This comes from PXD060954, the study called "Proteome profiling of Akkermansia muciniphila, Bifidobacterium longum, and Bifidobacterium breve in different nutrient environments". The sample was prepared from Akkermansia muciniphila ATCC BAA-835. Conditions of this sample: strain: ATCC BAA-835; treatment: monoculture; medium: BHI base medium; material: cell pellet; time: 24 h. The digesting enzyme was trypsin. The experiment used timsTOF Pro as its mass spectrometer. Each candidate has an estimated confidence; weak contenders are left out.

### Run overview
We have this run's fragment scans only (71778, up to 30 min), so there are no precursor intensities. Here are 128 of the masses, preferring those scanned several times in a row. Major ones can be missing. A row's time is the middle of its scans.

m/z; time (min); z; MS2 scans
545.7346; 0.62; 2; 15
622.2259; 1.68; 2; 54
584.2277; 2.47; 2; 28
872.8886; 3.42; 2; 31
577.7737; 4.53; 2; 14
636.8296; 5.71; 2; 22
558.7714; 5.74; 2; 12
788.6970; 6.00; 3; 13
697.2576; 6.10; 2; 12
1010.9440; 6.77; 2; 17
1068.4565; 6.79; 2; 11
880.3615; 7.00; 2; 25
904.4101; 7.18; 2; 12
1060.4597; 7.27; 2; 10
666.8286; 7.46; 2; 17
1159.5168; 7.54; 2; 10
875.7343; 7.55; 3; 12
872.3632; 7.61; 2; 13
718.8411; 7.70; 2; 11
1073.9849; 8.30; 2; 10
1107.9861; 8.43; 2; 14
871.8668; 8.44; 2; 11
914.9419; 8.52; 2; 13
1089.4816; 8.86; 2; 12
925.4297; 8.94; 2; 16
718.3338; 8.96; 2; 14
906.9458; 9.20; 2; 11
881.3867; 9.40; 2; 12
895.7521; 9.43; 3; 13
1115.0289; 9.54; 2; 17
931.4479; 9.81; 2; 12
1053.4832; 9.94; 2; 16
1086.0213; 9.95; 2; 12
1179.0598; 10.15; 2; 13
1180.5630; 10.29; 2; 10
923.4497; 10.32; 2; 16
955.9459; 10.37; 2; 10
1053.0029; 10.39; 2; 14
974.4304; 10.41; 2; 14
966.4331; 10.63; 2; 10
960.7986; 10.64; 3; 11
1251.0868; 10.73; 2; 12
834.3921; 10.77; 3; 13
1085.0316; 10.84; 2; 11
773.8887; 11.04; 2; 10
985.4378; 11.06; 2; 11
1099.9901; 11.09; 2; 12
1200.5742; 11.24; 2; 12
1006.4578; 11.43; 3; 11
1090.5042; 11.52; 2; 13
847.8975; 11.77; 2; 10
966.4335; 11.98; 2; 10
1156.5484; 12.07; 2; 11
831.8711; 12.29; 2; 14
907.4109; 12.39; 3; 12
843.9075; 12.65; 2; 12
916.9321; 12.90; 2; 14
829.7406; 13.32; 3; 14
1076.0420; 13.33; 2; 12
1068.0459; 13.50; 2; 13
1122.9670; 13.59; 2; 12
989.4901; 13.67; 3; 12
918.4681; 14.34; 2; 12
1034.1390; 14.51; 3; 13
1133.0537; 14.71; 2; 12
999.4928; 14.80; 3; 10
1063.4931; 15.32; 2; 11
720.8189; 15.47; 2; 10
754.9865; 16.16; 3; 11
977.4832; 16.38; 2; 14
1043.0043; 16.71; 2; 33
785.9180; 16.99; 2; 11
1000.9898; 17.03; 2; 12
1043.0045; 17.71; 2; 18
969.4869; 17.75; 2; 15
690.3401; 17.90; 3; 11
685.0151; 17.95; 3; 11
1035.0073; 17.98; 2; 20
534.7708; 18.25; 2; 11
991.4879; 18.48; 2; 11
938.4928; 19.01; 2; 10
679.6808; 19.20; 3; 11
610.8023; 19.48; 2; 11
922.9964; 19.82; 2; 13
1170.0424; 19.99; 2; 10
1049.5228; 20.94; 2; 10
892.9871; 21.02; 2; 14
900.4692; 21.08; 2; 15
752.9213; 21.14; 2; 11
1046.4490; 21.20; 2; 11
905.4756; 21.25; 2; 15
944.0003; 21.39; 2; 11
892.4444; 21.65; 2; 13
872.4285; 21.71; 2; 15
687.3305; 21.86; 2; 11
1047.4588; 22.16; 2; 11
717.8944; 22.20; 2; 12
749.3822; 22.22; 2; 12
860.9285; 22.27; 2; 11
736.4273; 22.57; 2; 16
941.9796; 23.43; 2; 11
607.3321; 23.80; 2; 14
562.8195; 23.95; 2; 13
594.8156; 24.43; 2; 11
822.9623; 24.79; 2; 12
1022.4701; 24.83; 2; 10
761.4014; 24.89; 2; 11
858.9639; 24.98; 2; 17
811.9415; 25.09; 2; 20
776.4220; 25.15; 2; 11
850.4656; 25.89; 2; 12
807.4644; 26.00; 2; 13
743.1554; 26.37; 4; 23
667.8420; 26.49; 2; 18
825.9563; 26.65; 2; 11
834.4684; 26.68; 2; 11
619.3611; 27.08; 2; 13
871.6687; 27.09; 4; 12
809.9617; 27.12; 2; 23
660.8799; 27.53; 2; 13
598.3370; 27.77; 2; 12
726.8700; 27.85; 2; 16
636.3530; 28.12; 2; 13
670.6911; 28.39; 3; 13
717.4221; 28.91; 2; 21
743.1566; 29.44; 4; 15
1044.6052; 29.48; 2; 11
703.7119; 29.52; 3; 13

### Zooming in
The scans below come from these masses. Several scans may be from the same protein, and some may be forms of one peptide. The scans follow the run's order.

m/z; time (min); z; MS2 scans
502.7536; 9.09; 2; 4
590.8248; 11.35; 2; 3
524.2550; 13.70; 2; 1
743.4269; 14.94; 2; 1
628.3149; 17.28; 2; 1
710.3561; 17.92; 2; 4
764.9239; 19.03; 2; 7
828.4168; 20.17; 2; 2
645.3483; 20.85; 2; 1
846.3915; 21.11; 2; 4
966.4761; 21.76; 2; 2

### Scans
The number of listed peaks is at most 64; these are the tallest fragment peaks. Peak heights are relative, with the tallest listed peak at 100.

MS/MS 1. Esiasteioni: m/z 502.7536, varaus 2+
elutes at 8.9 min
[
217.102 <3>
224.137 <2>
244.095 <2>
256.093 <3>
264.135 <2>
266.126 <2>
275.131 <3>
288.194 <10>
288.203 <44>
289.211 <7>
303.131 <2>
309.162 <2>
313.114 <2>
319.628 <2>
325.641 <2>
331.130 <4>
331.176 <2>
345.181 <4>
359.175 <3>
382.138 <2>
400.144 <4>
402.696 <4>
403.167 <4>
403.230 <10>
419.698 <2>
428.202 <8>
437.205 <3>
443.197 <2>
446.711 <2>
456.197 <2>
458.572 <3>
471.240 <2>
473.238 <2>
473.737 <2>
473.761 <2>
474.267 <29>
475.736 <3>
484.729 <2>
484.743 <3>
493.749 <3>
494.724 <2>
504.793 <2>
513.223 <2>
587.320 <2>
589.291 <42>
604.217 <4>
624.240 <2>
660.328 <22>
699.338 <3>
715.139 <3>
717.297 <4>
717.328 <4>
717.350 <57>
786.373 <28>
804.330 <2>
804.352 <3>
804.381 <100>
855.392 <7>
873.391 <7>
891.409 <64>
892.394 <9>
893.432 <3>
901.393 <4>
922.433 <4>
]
Assigned peaks: y2 +IR at 288.20 | y3 +D at 403.23 | y4 +A at 474.27 | y5 +D at 589.29 | y6 +A at 660.33 | y7 +G at 717.35 | y7^2+ at 359.18 | y8 +S at 804.38 | y8^2+ at 402.70 | y9 +S at 891.41 | b4 at 345.18 | b8 at 717.30 | y7-18 at 699.34 | y8-18 at 786.37 | y9-18 at 873.39 | y9-18^2+ at 437.21 | b6-18 at 513.22 | precursor-18^2+ at 493.75 | int. SSGA at 303.13
Putative IDs:
#1 LSSGADADIR | firm, 99%

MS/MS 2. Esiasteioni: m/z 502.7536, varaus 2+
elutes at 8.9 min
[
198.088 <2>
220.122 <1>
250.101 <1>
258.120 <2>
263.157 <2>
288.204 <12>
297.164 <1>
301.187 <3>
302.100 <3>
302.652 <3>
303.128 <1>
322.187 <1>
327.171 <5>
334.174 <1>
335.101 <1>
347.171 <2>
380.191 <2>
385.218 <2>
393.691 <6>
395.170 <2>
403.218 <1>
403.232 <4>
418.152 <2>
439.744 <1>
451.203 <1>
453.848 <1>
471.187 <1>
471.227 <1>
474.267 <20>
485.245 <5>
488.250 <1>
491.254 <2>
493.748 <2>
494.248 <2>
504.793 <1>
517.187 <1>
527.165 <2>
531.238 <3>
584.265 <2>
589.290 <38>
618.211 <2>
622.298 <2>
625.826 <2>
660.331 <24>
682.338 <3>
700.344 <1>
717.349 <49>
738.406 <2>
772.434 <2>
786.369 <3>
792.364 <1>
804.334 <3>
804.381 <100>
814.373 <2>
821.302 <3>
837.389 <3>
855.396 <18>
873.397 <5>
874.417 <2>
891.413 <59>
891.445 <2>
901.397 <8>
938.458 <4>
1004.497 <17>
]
Same precursor as scan 1 and at about the same time. Recurring here: that scan's y2, y3, y4, y5, y6, y7, y8 and y9.
Assigned peaks: y2 +IR at 288.20 | y3 +D at 403.23 | y4 +A at 474.27 | y5 +D at 589.29 | y6 +A at 660.33 | y7 +G at 717.35 | y8 +S at 804.38 | y9 +S at 891.41 | b6 at 531.24 | y3-18 at 385.22 | y8-18 at 786.37 | y8-18^2+ at 393.69 | y9-18 at 873.40 | b7-18 at 584.27 | precursor-18^2+ at 493.75 | precursor at 1004.50 | int. DAD at 302.10 | int. SSGA at 303.13 | precursor-18^2+ 13C at 494.25
Putative IDs:
#1 LSSGADADIR | firm, 99%

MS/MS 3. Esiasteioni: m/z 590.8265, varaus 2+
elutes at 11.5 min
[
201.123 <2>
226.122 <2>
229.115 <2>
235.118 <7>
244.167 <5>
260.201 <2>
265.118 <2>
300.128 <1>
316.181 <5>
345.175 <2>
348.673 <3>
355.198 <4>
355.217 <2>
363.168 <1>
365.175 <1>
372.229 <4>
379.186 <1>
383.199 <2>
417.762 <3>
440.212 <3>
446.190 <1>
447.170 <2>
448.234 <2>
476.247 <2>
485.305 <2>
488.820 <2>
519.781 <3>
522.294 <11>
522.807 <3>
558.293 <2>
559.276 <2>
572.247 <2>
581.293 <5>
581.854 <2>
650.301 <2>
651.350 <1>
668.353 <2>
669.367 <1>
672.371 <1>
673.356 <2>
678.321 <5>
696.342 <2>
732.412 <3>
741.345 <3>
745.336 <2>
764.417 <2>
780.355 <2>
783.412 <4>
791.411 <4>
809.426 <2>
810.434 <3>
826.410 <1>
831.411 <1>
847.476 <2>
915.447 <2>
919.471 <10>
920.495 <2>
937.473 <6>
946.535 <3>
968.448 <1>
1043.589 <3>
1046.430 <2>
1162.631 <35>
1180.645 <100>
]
Assigned peaks: y2 +PK at 244.17 | y3 +Q at 372.23 | y4 +I at 485.31 | y7 +NTF at 847.48 | y8 +V at 946.54 | y9 +P at 1043.59 | y9^2+ at 522.29 | b2 +HP at 235.12 | b4 +VN at 448.23 | b6 +TF at 696.34 | b6^2+ at 348.67 | b7 +I at 809.43 | b8 +Q at 937.47 | y3-17 at 355.20 | b3-18 at 316.18 | b7-18 at 791.41 | b8-18 at 919.47 | a6 at 668.35 | precursor at 1180.65 | int. NTF at 363.17 | int. NTFI at 476.25 | int. PVNTFI at 672.37
Putative IDs:
#1 HPVNTFIQPK | firm, 99%

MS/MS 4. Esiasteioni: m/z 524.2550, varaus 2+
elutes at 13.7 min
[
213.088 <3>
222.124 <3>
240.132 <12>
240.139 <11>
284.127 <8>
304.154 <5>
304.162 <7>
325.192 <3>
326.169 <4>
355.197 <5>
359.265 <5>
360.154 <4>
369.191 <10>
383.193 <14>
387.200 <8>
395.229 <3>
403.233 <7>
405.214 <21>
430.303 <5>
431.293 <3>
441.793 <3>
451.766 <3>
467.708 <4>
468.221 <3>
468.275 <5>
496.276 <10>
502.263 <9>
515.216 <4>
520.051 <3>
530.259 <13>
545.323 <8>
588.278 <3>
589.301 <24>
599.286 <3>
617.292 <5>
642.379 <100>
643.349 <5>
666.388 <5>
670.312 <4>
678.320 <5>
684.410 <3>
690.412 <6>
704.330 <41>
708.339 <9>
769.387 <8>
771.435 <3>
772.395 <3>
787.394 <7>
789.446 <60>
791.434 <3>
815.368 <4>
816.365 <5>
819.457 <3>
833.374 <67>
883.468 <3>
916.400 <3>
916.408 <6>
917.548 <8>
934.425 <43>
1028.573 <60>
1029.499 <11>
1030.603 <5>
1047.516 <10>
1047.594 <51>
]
Assigned peaks: y2 +ER at 304.16 | y3 +V at 403.23 | y4 +W at 589.30 | y5 +D at 704.33 | y6 +E at 833.37 | y7 +T at 934.43 | y7^2+ at 467.71 | y6-18 at 815.37 | y6-17 at 816.37 | y7-18 at 916.41 | b3-18 at 326.17
Putative IDs:
#1 LTEDWVER | good, 95%

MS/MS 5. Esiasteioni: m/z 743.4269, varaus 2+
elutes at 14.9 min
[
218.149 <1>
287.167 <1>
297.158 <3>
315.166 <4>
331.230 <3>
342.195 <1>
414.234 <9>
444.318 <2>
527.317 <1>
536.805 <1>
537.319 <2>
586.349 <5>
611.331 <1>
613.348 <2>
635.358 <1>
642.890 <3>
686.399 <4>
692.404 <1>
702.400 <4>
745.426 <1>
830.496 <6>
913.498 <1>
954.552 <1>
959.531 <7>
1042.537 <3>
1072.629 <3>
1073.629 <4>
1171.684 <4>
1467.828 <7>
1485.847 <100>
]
Assigned peaks: y2 +AK at 218.15 | y3 +L at 331.23 | y4 +I at 444.32 | y6 +EE at 702.40 | y7 +K at 830.50 | y8 +E at 959.53 | y9 +I at 1072.63 | y10 +V at 1171.68 | y10^2+ at 586.35 | y11^2+ +I at 642.89 | y12^2+ +S at 686.40 | b3 +NSI at 315.17 | b4 +V at 414.23 | b5 +I at 527.32 | b8 +EKE at 913.50 | b9 +E at 1042.54 | b3-18 at 297.16 | a3 at 287.17 | precursor at 1485.85
Putative IDs:
#1 NSIVIEKEEILAK | firm, 99%

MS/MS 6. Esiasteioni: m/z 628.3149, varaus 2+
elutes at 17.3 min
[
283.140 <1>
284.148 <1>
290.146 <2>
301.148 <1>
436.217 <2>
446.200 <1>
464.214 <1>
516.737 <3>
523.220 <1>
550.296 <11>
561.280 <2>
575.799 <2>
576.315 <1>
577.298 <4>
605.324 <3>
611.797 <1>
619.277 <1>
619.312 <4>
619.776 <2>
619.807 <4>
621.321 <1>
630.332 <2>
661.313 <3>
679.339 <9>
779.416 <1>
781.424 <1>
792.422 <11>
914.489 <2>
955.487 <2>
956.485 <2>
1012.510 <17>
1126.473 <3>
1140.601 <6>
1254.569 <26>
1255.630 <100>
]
Assigned peaks: y2 +DR at 290.15 | y4 +FL at 550.30 | y5 +E at 679.34 | y6 +I at 792.42 | y7 +Y at 955.49 | y8 +G at 1012.51 | y9 +K at 1140.60 | b3 +DKG at 301.15 | b4 +Y at 464.21 | b5 +I at 577.30 | b3-18 at 283.14 | b4-18 at 446.20 | a4 at 436.22 | precursor-18^2+ at 619.31 | precursor-17^2+ at 619.81 | precursor at 1255.63
Putative IDs:
#1 DKGYIEFLDR | firm, 99%

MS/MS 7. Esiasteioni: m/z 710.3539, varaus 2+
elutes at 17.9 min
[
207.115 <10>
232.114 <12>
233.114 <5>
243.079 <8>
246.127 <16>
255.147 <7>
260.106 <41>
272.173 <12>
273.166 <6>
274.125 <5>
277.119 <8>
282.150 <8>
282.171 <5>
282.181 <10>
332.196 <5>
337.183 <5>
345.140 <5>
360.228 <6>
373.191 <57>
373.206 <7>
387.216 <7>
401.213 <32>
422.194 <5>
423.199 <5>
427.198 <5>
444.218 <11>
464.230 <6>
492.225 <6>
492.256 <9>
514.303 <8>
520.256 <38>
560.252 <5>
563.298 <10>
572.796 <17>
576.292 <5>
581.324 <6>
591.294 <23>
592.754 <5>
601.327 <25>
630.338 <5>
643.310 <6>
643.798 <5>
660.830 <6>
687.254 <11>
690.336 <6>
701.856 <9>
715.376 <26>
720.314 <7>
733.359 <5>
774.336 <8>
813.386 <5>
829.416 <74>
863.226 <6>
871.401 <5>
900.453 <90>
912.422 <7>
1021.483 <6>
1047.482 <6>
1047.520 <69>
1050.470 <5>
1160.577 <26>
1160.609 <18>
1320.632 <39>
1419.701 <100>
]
Assigned peaks: y2 +PR at 272.17 | y3 +E at 401.21 | y4 +L at 514.30 | y5 +S at 601.33 | y6 +N at 715.38 | y7 +N at 829.42 | y8 +A at 900.45 | y9 +F at 1047.52 | y10 +L at 1160.61 | y11 +C(+57.02) at 1320.63 | y11^2+ at 660.83 | b2 +VC(+57.02) at 260.11 | b3 +L at 373.19 | b4 +F at 520.26 | b5 +A at 591.29 | y2-17 at 255.15 | a2 at 232.11 | a5 at 563.30 | precursor-17^2+ at 701.86 | precursor at 1419.70 | int. LFA at 332.20 | int. C(+57.02)LFA at 492.23
Putative IDs:
#1 VC(+57.02)LFANNSLEPR | firm, 99%

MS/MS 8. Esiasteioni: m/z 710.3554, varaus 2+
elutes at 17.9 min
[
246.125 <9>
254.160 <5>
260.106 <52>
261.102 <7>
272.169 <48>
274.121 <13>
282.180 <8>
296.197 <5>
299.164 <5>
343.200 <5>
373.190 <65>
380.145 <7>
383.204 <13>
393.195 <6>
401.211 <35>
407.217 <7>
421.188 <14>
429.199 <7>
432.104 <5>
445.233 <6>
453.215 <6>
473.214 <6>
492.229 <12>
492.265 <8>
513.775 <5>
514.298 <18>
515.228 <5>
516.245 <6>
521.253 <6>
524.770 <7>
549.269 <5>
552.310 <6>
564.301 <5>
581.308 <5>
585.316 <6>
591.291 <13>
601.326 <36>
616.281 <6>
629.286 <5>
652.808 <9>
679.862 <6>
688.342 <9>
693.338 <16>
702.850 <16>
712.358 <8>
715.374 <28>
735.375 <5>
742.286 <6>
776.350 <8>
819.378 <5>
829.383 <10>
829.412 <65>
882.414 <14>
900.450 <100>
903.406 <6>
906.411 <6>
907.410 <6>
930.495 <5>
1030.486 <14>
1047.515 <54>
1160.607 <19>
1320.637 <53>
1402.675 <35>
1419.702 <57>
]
The same precursor as scan 7 and at about the same time. Recurring here: scan 7's y4, y5, y6, y7, y8, y9, y10 and y11.
Assigned peaks: y2 +PR at 272.17 | y3 +E at 401.21 | y4 +L at 514.30 | y5 +S at 601.33 | y6 +N at 715.37 | y7 +N at 829.41 | y8 +A at 900.45 | y9 +F at 1047.52 | y10 +L at 1160.61 | y11 +C(+57.02) at 1320.64 | b2 +VC(+57.02) at 260.11 | b3 +L at 373.19 | b5 +FA at 591.29 | b7 +NN at 819.38 | b8 +S at 906.41 | y2-18 at 254.16 | y3-18 at 383.20 | y9-17 at 1030.49 | precursor at 1419.70 | int. C(+57.02)L-28 at 246.13 | int. C(+57.02)L at 274.12 | int. C(+57.02)LF at 421.19 | int. C(+57.02)LFA at 492.23 | b8 13C at 907.41
Putative IDs:
#1 VC(+57.02)LFANNSLEPR | firm, 99%

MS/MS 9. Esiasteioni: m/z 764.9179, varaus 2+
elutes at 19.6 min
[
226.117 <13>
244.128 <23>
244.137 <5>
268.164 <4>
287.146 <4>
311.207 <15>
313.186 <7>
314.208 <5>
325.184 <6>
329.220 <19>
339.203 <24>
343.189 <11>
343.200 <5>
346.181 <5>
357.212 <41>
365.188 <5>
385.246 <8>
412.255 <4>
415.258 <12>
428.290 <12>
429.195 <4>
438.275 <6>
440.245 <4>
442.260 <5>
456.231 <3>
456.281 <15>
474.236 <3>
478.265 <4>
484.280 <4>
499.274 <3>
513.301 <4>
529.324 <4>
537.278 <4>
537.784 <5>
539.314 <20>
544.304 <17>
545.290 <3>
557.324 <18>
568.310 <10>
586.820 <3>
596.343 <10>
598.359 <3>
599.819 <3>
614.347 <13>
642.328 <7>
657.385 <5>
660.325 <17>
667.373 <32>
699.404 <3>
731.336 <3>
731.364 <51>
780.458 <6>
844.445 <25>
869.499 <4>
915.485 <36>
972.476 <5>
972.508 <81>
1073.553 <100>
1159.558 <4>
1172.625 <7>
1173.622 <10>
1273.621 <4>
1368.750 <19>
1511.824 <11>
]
Assigned peaks: y4 at 545.29 | y5 +D at 660.33 | y6 +A at 731.36 | y7 +L at 844.45 | y8 +A at 915.49 | y9 +G at 972.51 | y10 +T at 1073.55 | y10^2+ at 537.28 | y11 +V at 1172.63 | y11^2+ at 586.82 | b3 +AAT at 244.13 | b4 +L at 357.21 | b5 +V at 456.28 | b6 +T at 557.32 | b7 +G at 614.35 | b10 +ALA at 869.50 | y5-18 at 642.33 | y13-18 at 1368.75 | b3-18 at 226.12 | b4-18 at 339.20 | b5-18 at 438.28 | b6-18 at 539.31 | b7-18 at 596.34 | b8-18 at 667.37 | b9-18 at 780.46 | int. GALA at 313.19 | int. TLV at 314.21 | int. LADE at 429.20 | y11 13C at 1173.62
Putative IDs:
#1 AATLVTGALADELQR | firm, 99%

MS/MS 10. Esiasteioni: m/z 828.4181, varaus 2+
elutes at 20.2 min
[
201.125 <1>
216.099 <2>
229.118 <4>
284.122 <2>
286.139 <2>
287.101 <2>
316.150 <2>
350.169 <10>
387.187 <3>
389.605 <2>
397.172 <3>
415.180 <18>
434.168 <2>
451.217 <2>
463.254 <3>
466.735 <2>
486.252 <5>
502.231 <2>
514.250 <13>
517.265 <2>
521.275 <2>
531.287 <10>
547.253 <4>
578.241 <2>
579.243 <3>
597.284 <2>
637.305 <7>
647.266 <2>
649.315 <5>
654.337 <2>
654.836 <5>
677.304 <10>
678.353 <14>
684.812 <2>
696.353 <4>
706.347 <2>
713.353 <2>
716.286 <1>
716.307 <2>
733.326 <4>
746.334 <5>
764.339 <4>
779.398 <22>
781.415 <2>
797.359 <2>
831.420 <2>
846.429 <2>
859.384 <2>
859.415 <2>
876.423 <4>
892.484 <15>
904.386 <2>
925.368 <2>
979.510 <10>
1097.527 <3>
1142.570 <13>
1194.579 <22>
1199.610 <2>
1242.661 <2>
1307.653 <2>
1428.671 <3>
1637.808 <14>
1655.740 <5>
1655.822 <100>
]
Assigned peaks: y4 at 531.29 | y5 +F at 678.35 | y6 +T at 779.40 | y7 +I at 892.48 | y8 +S at 979.51 | y9 +Y at 1142.57 | b2 +VE at 229.12 | b3 +G at 286.14 | b4 +E at 415.18 | b5 +V at 514.25 | b6 +Y at 677.30 | b7 +S at 764.34 | b4-18 at 397.17 | b7-18 at 746.33 | b8-18 at 859.42 | a2 at 201.13 | a4 at 387.19 | a5 at 486.25 | a6 at 649.32 | precursor at 1655.82
Putative IDs:
#1 VEGEVYSITFDQLR | firm, 99%
Looks chimeric with: SYVLPC(+57.02)GVASALYEK, 2+, precursor 828.92. Ions: b3 at 350.17 | b4 at 463.25 | b8 at 876.42 | y10 at 1097.53 | y11 at 1194.58 | y12 at 1307.65

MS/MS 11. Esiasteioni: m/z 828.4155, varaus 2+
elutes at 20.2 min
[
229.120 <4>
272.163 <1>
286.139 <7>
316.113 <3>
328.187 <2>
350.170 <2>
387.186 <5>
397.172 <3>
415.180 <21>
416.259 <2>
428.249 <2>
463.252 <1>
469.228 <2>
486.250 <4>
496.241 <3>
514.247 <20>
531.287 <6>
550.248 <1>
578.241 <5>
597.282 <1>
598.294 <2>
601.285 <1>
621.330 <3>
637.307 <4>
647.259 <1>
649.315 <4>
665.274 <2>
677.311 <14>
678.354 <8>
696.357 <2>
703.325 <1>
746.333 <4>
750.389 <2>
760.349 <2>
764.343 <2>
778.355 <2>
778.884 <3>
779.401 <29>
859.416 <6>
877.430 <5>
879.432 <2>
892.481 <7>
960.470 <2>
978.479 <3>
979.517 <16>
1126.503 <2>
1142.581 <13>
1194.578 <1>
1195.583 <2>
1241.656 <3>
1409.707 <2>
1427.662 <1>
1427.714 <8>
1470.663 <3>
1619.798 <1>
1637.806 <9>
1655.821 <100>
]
Same precursor as scan 10 and at about the same time. The peaks in common include that scan's b6, b7, y4, y5, y6, y7, y8 and y9.
Assigned peaks: y3 +QLR at 416.26 | y4 +D at 531.29 | y5 +F at 678.35 | y6 +T at 779.40 | y7 +I at 892.48 | y8 +S at 979.52 | y9 +Y at 1142.58 | y10 +V at 1241.66 | y10^2+ at 621.33 | y12 +GE at 1427.71 | y13^2+ +E at 778.88 | b2 +VE at 229.12 | b3 +G at 286.14 | b4 +E at 415.18 | b5 +V at 514.25 | b6 +Y at 677.31 | b7 +S at 764.34 | b8 +I at 877.43 | b9 +T at 978.48 | y12-18 at 1409.71 | b4-18 at 397.17 | b5-18 at 496.24 | b7-18 at 746.33 | b8-18 at 859.42 | b9-18 at 960.47 | a4 at 387.19 | a6 at 649.32 | precursor at 1655.82 | int. EGE at 316.11 | int. VYS at 350.17 | int. VYSI at 463.25
Putative IDs:
#1 VEGEVYSITFDQLR | firm, 99%

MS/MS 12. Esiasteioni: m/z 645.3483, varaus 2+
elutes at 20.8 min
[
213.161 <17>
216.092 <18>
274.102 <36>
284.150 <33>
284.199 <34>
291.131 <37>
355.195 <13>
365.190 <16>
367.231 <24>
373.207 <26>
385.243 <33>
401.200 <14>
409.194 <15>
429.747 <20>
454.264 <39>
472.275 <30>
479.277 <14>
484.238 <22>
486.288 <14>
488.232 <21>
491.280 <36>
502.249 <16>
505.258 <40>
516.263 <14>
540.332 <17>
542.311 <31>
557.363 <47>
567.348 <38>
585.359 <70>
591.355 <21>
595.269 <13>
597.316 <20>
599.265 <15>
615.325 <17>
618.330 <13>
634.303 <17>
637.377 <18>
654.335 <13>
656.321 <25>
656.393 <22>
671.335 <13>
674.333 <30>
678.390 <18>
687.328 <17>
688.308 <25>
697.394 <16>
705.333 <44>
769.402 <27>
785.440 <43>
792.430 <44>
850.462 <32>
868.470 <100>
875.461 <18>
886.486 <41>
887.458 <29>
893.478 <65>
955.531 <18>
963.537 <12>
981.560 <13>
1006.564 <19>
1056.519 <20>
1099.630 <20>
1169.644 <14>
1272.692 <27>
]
Assigned peaks: y3 +TNG at 291.13 | y5 +TL at 505.26 | y6 +E at 634.30 | y7 +A at 705.33 | b2 +LV at 213.16 | b3 +A at 284.20 | b4 +T at 385.24 | b5 +S at 472.28 | b6 +I at 585.36 | b7 +A at 656.39 | b8 +E at 785.44 | b9 +T at 886.49 | y3-17 at 274.10 | y5-17 at 488.23 | y7-18 at 687.33 | y7-17 at 688.31 | y9-18 at 887.46 | b4-18 at 367.23 | b5-18 at 454.26 | b6-18 at 567.35 | b9-18 at 868.47 | b10-18 at 981.56 | a6 at 557.36 | int. ATSI at 373.21 | int. SIAE at 401.20
Putative IDs:
#1 LVATSIAETLTNG | firm, 99%

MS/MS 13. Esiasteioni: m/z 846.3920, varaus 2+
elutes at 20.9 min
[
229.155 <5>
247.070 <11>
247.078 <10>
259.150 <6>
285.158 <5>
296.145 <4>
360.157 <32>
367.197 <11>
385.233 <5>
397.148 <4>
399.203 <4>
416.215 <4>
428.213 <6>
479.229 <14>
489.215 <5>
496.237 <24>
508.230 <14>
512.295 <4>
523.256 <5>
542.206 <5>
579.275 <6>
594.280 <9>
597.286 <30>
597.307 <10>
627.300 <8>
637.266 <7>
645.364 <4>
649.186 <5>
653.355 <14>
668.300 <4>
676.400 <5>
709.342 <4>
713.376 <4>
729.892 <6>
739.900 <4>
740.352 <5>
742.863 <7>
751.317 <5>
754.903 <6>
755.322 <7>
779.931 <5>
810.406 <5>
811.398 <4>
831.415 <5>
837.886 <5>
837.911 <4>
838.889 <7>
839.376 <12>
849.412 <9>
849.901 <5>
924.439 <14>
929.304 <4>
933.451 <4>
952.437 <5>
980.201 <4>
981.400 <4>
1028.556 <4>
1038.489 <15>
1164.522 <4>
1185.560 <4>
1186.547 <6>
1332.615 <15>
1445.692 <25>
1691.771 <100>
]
Assigned peaks: y3 +GYK at 367.20 | y4 +E at 496.24 | y5 +T at 597.29 | y7 +NV at 810.41 | y8 +N at 924.44 | y9 +N at 1038.49 | y10 +F at 1185.56 | y11 +F at 1332.62 | y12 +L at 1445.69 | b2 +MD at 247.08 | b3 +L at 360.16 | y5-18 at 579.28 | b4-18 at 489.22 | b6-17 at 751.32 | precursor-17^2+ at 837.89 | precursor at 1691.77 | int. DLFF at 523.26
Putative IDs:
#1 MDLFFNNNVTEGYK | firm, 99%

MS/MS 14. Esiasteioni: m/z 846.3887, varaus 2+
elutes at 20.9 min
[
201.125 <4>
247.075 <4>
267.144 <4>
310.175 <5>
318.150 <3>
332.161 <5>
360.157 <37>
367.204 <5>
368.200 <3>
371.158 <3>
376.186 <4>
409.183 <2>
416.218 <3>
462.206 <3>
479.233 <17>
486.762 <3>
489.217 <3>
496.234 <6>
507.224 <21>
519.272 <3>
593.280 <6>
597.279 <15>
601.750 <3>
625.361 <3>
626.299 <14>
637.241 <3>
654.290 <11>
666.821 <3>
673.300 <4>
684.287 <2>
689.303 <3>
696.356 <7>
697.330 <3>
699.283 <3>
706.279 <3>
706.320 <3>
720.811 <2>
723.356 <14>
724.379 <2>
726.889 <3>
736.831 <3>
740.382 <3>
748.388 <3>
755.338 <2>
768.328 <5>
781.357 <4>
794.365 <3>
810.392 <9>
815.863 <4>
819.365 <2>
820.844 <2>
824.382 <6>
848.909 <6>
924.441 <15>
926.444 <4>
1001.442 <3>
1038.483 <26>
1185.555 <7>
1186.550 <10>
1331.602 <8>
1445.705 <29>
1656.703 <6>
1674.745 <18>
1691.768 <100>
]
Same precursor as scan 13 and at about the same time. Shared peaks include scan 13's y3, y4, y5, y7, y8, y9, y10 and y12.
Assigned peaks: y2 +YK at 310.18 | y3 +G at 367.20 | y4 +E at 496.23 | y5 +T at 597.28 | y6 +V at 696.36 | y7 +N at 810.39 | y8 +N at 924.44 | y9 +N at 1038.48 | y10 +F at 1185.56 | y10^2+ at 593.28 | y11^2+ +F at 666.82 | y12 +L at 1445.71 | y12^2+ at 723.36 | b2 +MD at 247.08 | b3 +L at 360.16 | b4 +F at 507.22 | b5 +F at 654.29 | b6 +N at 768.33 | b4-18 at 489.22 | a3 at 332.16 | a4 at 479.23 | a5 at 626.30 | precursor at 1691.77 | int. DLF at 376.19 | int. FFN at 409.18
Putative IDs:
#1 MDLFFNNNVTEGYK | firm, 99%

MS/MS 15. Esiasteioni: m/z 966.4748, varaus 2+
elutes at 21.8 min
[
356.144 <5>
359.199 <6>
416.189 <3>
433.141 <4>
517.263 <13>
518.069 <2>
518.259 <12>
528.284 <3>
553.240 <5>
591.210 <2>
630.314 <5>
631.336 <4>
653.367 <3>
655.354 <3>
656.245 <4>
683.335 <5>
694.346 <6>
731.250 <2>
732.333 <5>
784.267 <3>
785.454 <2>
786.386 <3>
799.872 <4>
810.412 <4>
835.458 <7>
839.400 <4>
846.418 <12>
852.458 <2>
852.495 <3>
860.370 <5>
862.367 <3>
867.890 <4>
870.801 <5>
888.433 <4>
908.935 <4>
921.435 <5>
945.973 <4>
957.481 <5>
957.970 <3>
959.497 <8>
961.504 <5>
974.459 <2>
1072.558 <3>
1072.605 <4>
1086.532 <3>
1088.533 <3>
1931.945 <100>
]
Assigned peaks: y5 at 517.26 | y8 +SEI at 846.42 | y9 +L at 959.50 | y10 +L at 1072.61 | b4 at 416.19 | b8 at 860.37 | b10 +LL at 1086.53 | y10-17^2+ at 528.28 | precursor-18^2+ at 957.48 | precursor-17^2+ at 957.97 | precursor at 1931.95
Putative IDs:
#1 AGWTGC(+57.02)NILLSEIPESGK | good, 90%

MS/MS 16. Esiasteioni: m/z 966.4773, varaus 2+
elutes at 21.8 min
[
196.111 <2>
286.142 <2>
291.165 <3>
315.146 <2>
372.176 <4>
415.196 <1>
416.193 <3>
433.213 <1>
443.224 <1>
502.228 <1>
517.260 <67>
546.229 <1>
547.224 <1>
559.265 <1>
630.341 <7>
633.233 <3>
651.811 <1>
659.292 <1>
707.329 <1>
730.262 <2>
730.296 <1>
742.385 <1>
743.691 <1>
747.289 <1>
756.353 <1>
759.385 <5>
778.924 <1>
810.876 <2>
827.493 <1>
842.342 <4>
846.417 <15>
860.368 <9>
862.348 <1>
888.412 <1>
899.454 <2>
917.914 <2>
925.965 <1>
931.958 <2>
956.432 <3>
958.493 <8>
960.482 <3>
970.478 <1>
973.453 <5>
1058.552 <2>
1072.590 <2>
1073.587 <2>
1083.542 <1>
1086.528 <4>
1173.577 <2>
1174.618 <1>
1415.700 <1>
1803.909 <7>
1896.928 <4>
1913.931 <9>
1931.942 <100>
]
Same precursor as scan 15 and at about the same time. Recurring here: scan 15's b4, b8, b10, y5, y8 and y10.
Assigned peaks: y3 +SGK at 291.17 | y5 +PE at 517.26 | y6 +I at 630.34 | y7 +E at 759.39 | y8 +S at 846.42 | y10 +LL at 1072.59 | y16 at 1803.91 | b3 +AGW at 315.15 | b4 +T at 416.19 | b6 +GC(+57.02) at 633.23 | b7 +N at 747.29 | b8 +I at 860.37 | b9 +L at 973.45 | b10 +L at 1086.53 | b11 +S at 1173.58 | b13 +EI at 1415.70 | b7-17 at 730.26 | b9-17 at 956.43 | precursor at 1931.94 | y10 13C at 1073.59
Putative IDs:
#1 AGWTGC(+57.02)NILLSEIPESGK | firm, 99%

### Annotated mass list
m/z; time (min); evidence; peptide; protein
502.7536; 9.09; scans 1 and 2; LSSGADADIR; Lipopolysaccharide-assembly (B2UPG9)
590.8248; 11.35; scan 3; HPVNTFIQPK; Type II site-specific deoxyribonuclease (B2ULJ8)
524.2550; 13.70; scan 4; LTEDWVER; Type II site-specific deoxyribonuclease (B2ULJ8)
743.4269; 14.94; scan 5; NSIVIEKEEILAK; Type II site-specific deoxyribonuclease (B2ULJ8)
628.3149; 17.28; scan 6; DKGYIEFLDR; Type II site-specific deoxyribonuclease (B2ULJ8)
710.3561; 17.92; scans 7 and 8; VC(+57.02)LFANNSLEPR; Lipopolysaccharide-assembly (B2UPG9)
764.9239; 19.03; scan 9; AATLVTGALADELQR; Lipopolysaccharide-assembly (B2UPG9)
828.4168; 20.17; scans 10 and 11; VEGEVYSITFDQLR; Lipopolysaccharide-assembly (B2UPG9)
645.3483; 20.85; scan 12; LVATSIAETLTNG; Lipopolysaccharide-assembly (B2UPG9)
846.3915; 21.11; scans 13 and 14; MDLFFNNNVTEGYK; Type II site-specific deoxyribonuclease (B2ULJ8)
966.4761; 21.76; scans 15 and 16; AGWTGC(+57.02)NILLSEIPESGK; Type II site-specific deoxyribonuclease (B2ULJ8)

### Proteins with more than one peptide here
- Scans 1, 2, 7, 8, 9, 10, 11 and 12: 5 peptides of Lipopolysaccharide-assembly (Amuc_0609, B2UPG9). These scans cover residues 42-68, 74-97 and 159-171 of its 171 residues.
- Scans 3, 4, 5, 6, 13, 14, 15 and 16: 6 peptides of Type II site-specific deoxyribonuclease (Amuc_1564, B2ULJ8). These scans cover residues 1-14, 23-30, 138-155, 161-173, 222-231 and 241-250 of its 256 residues.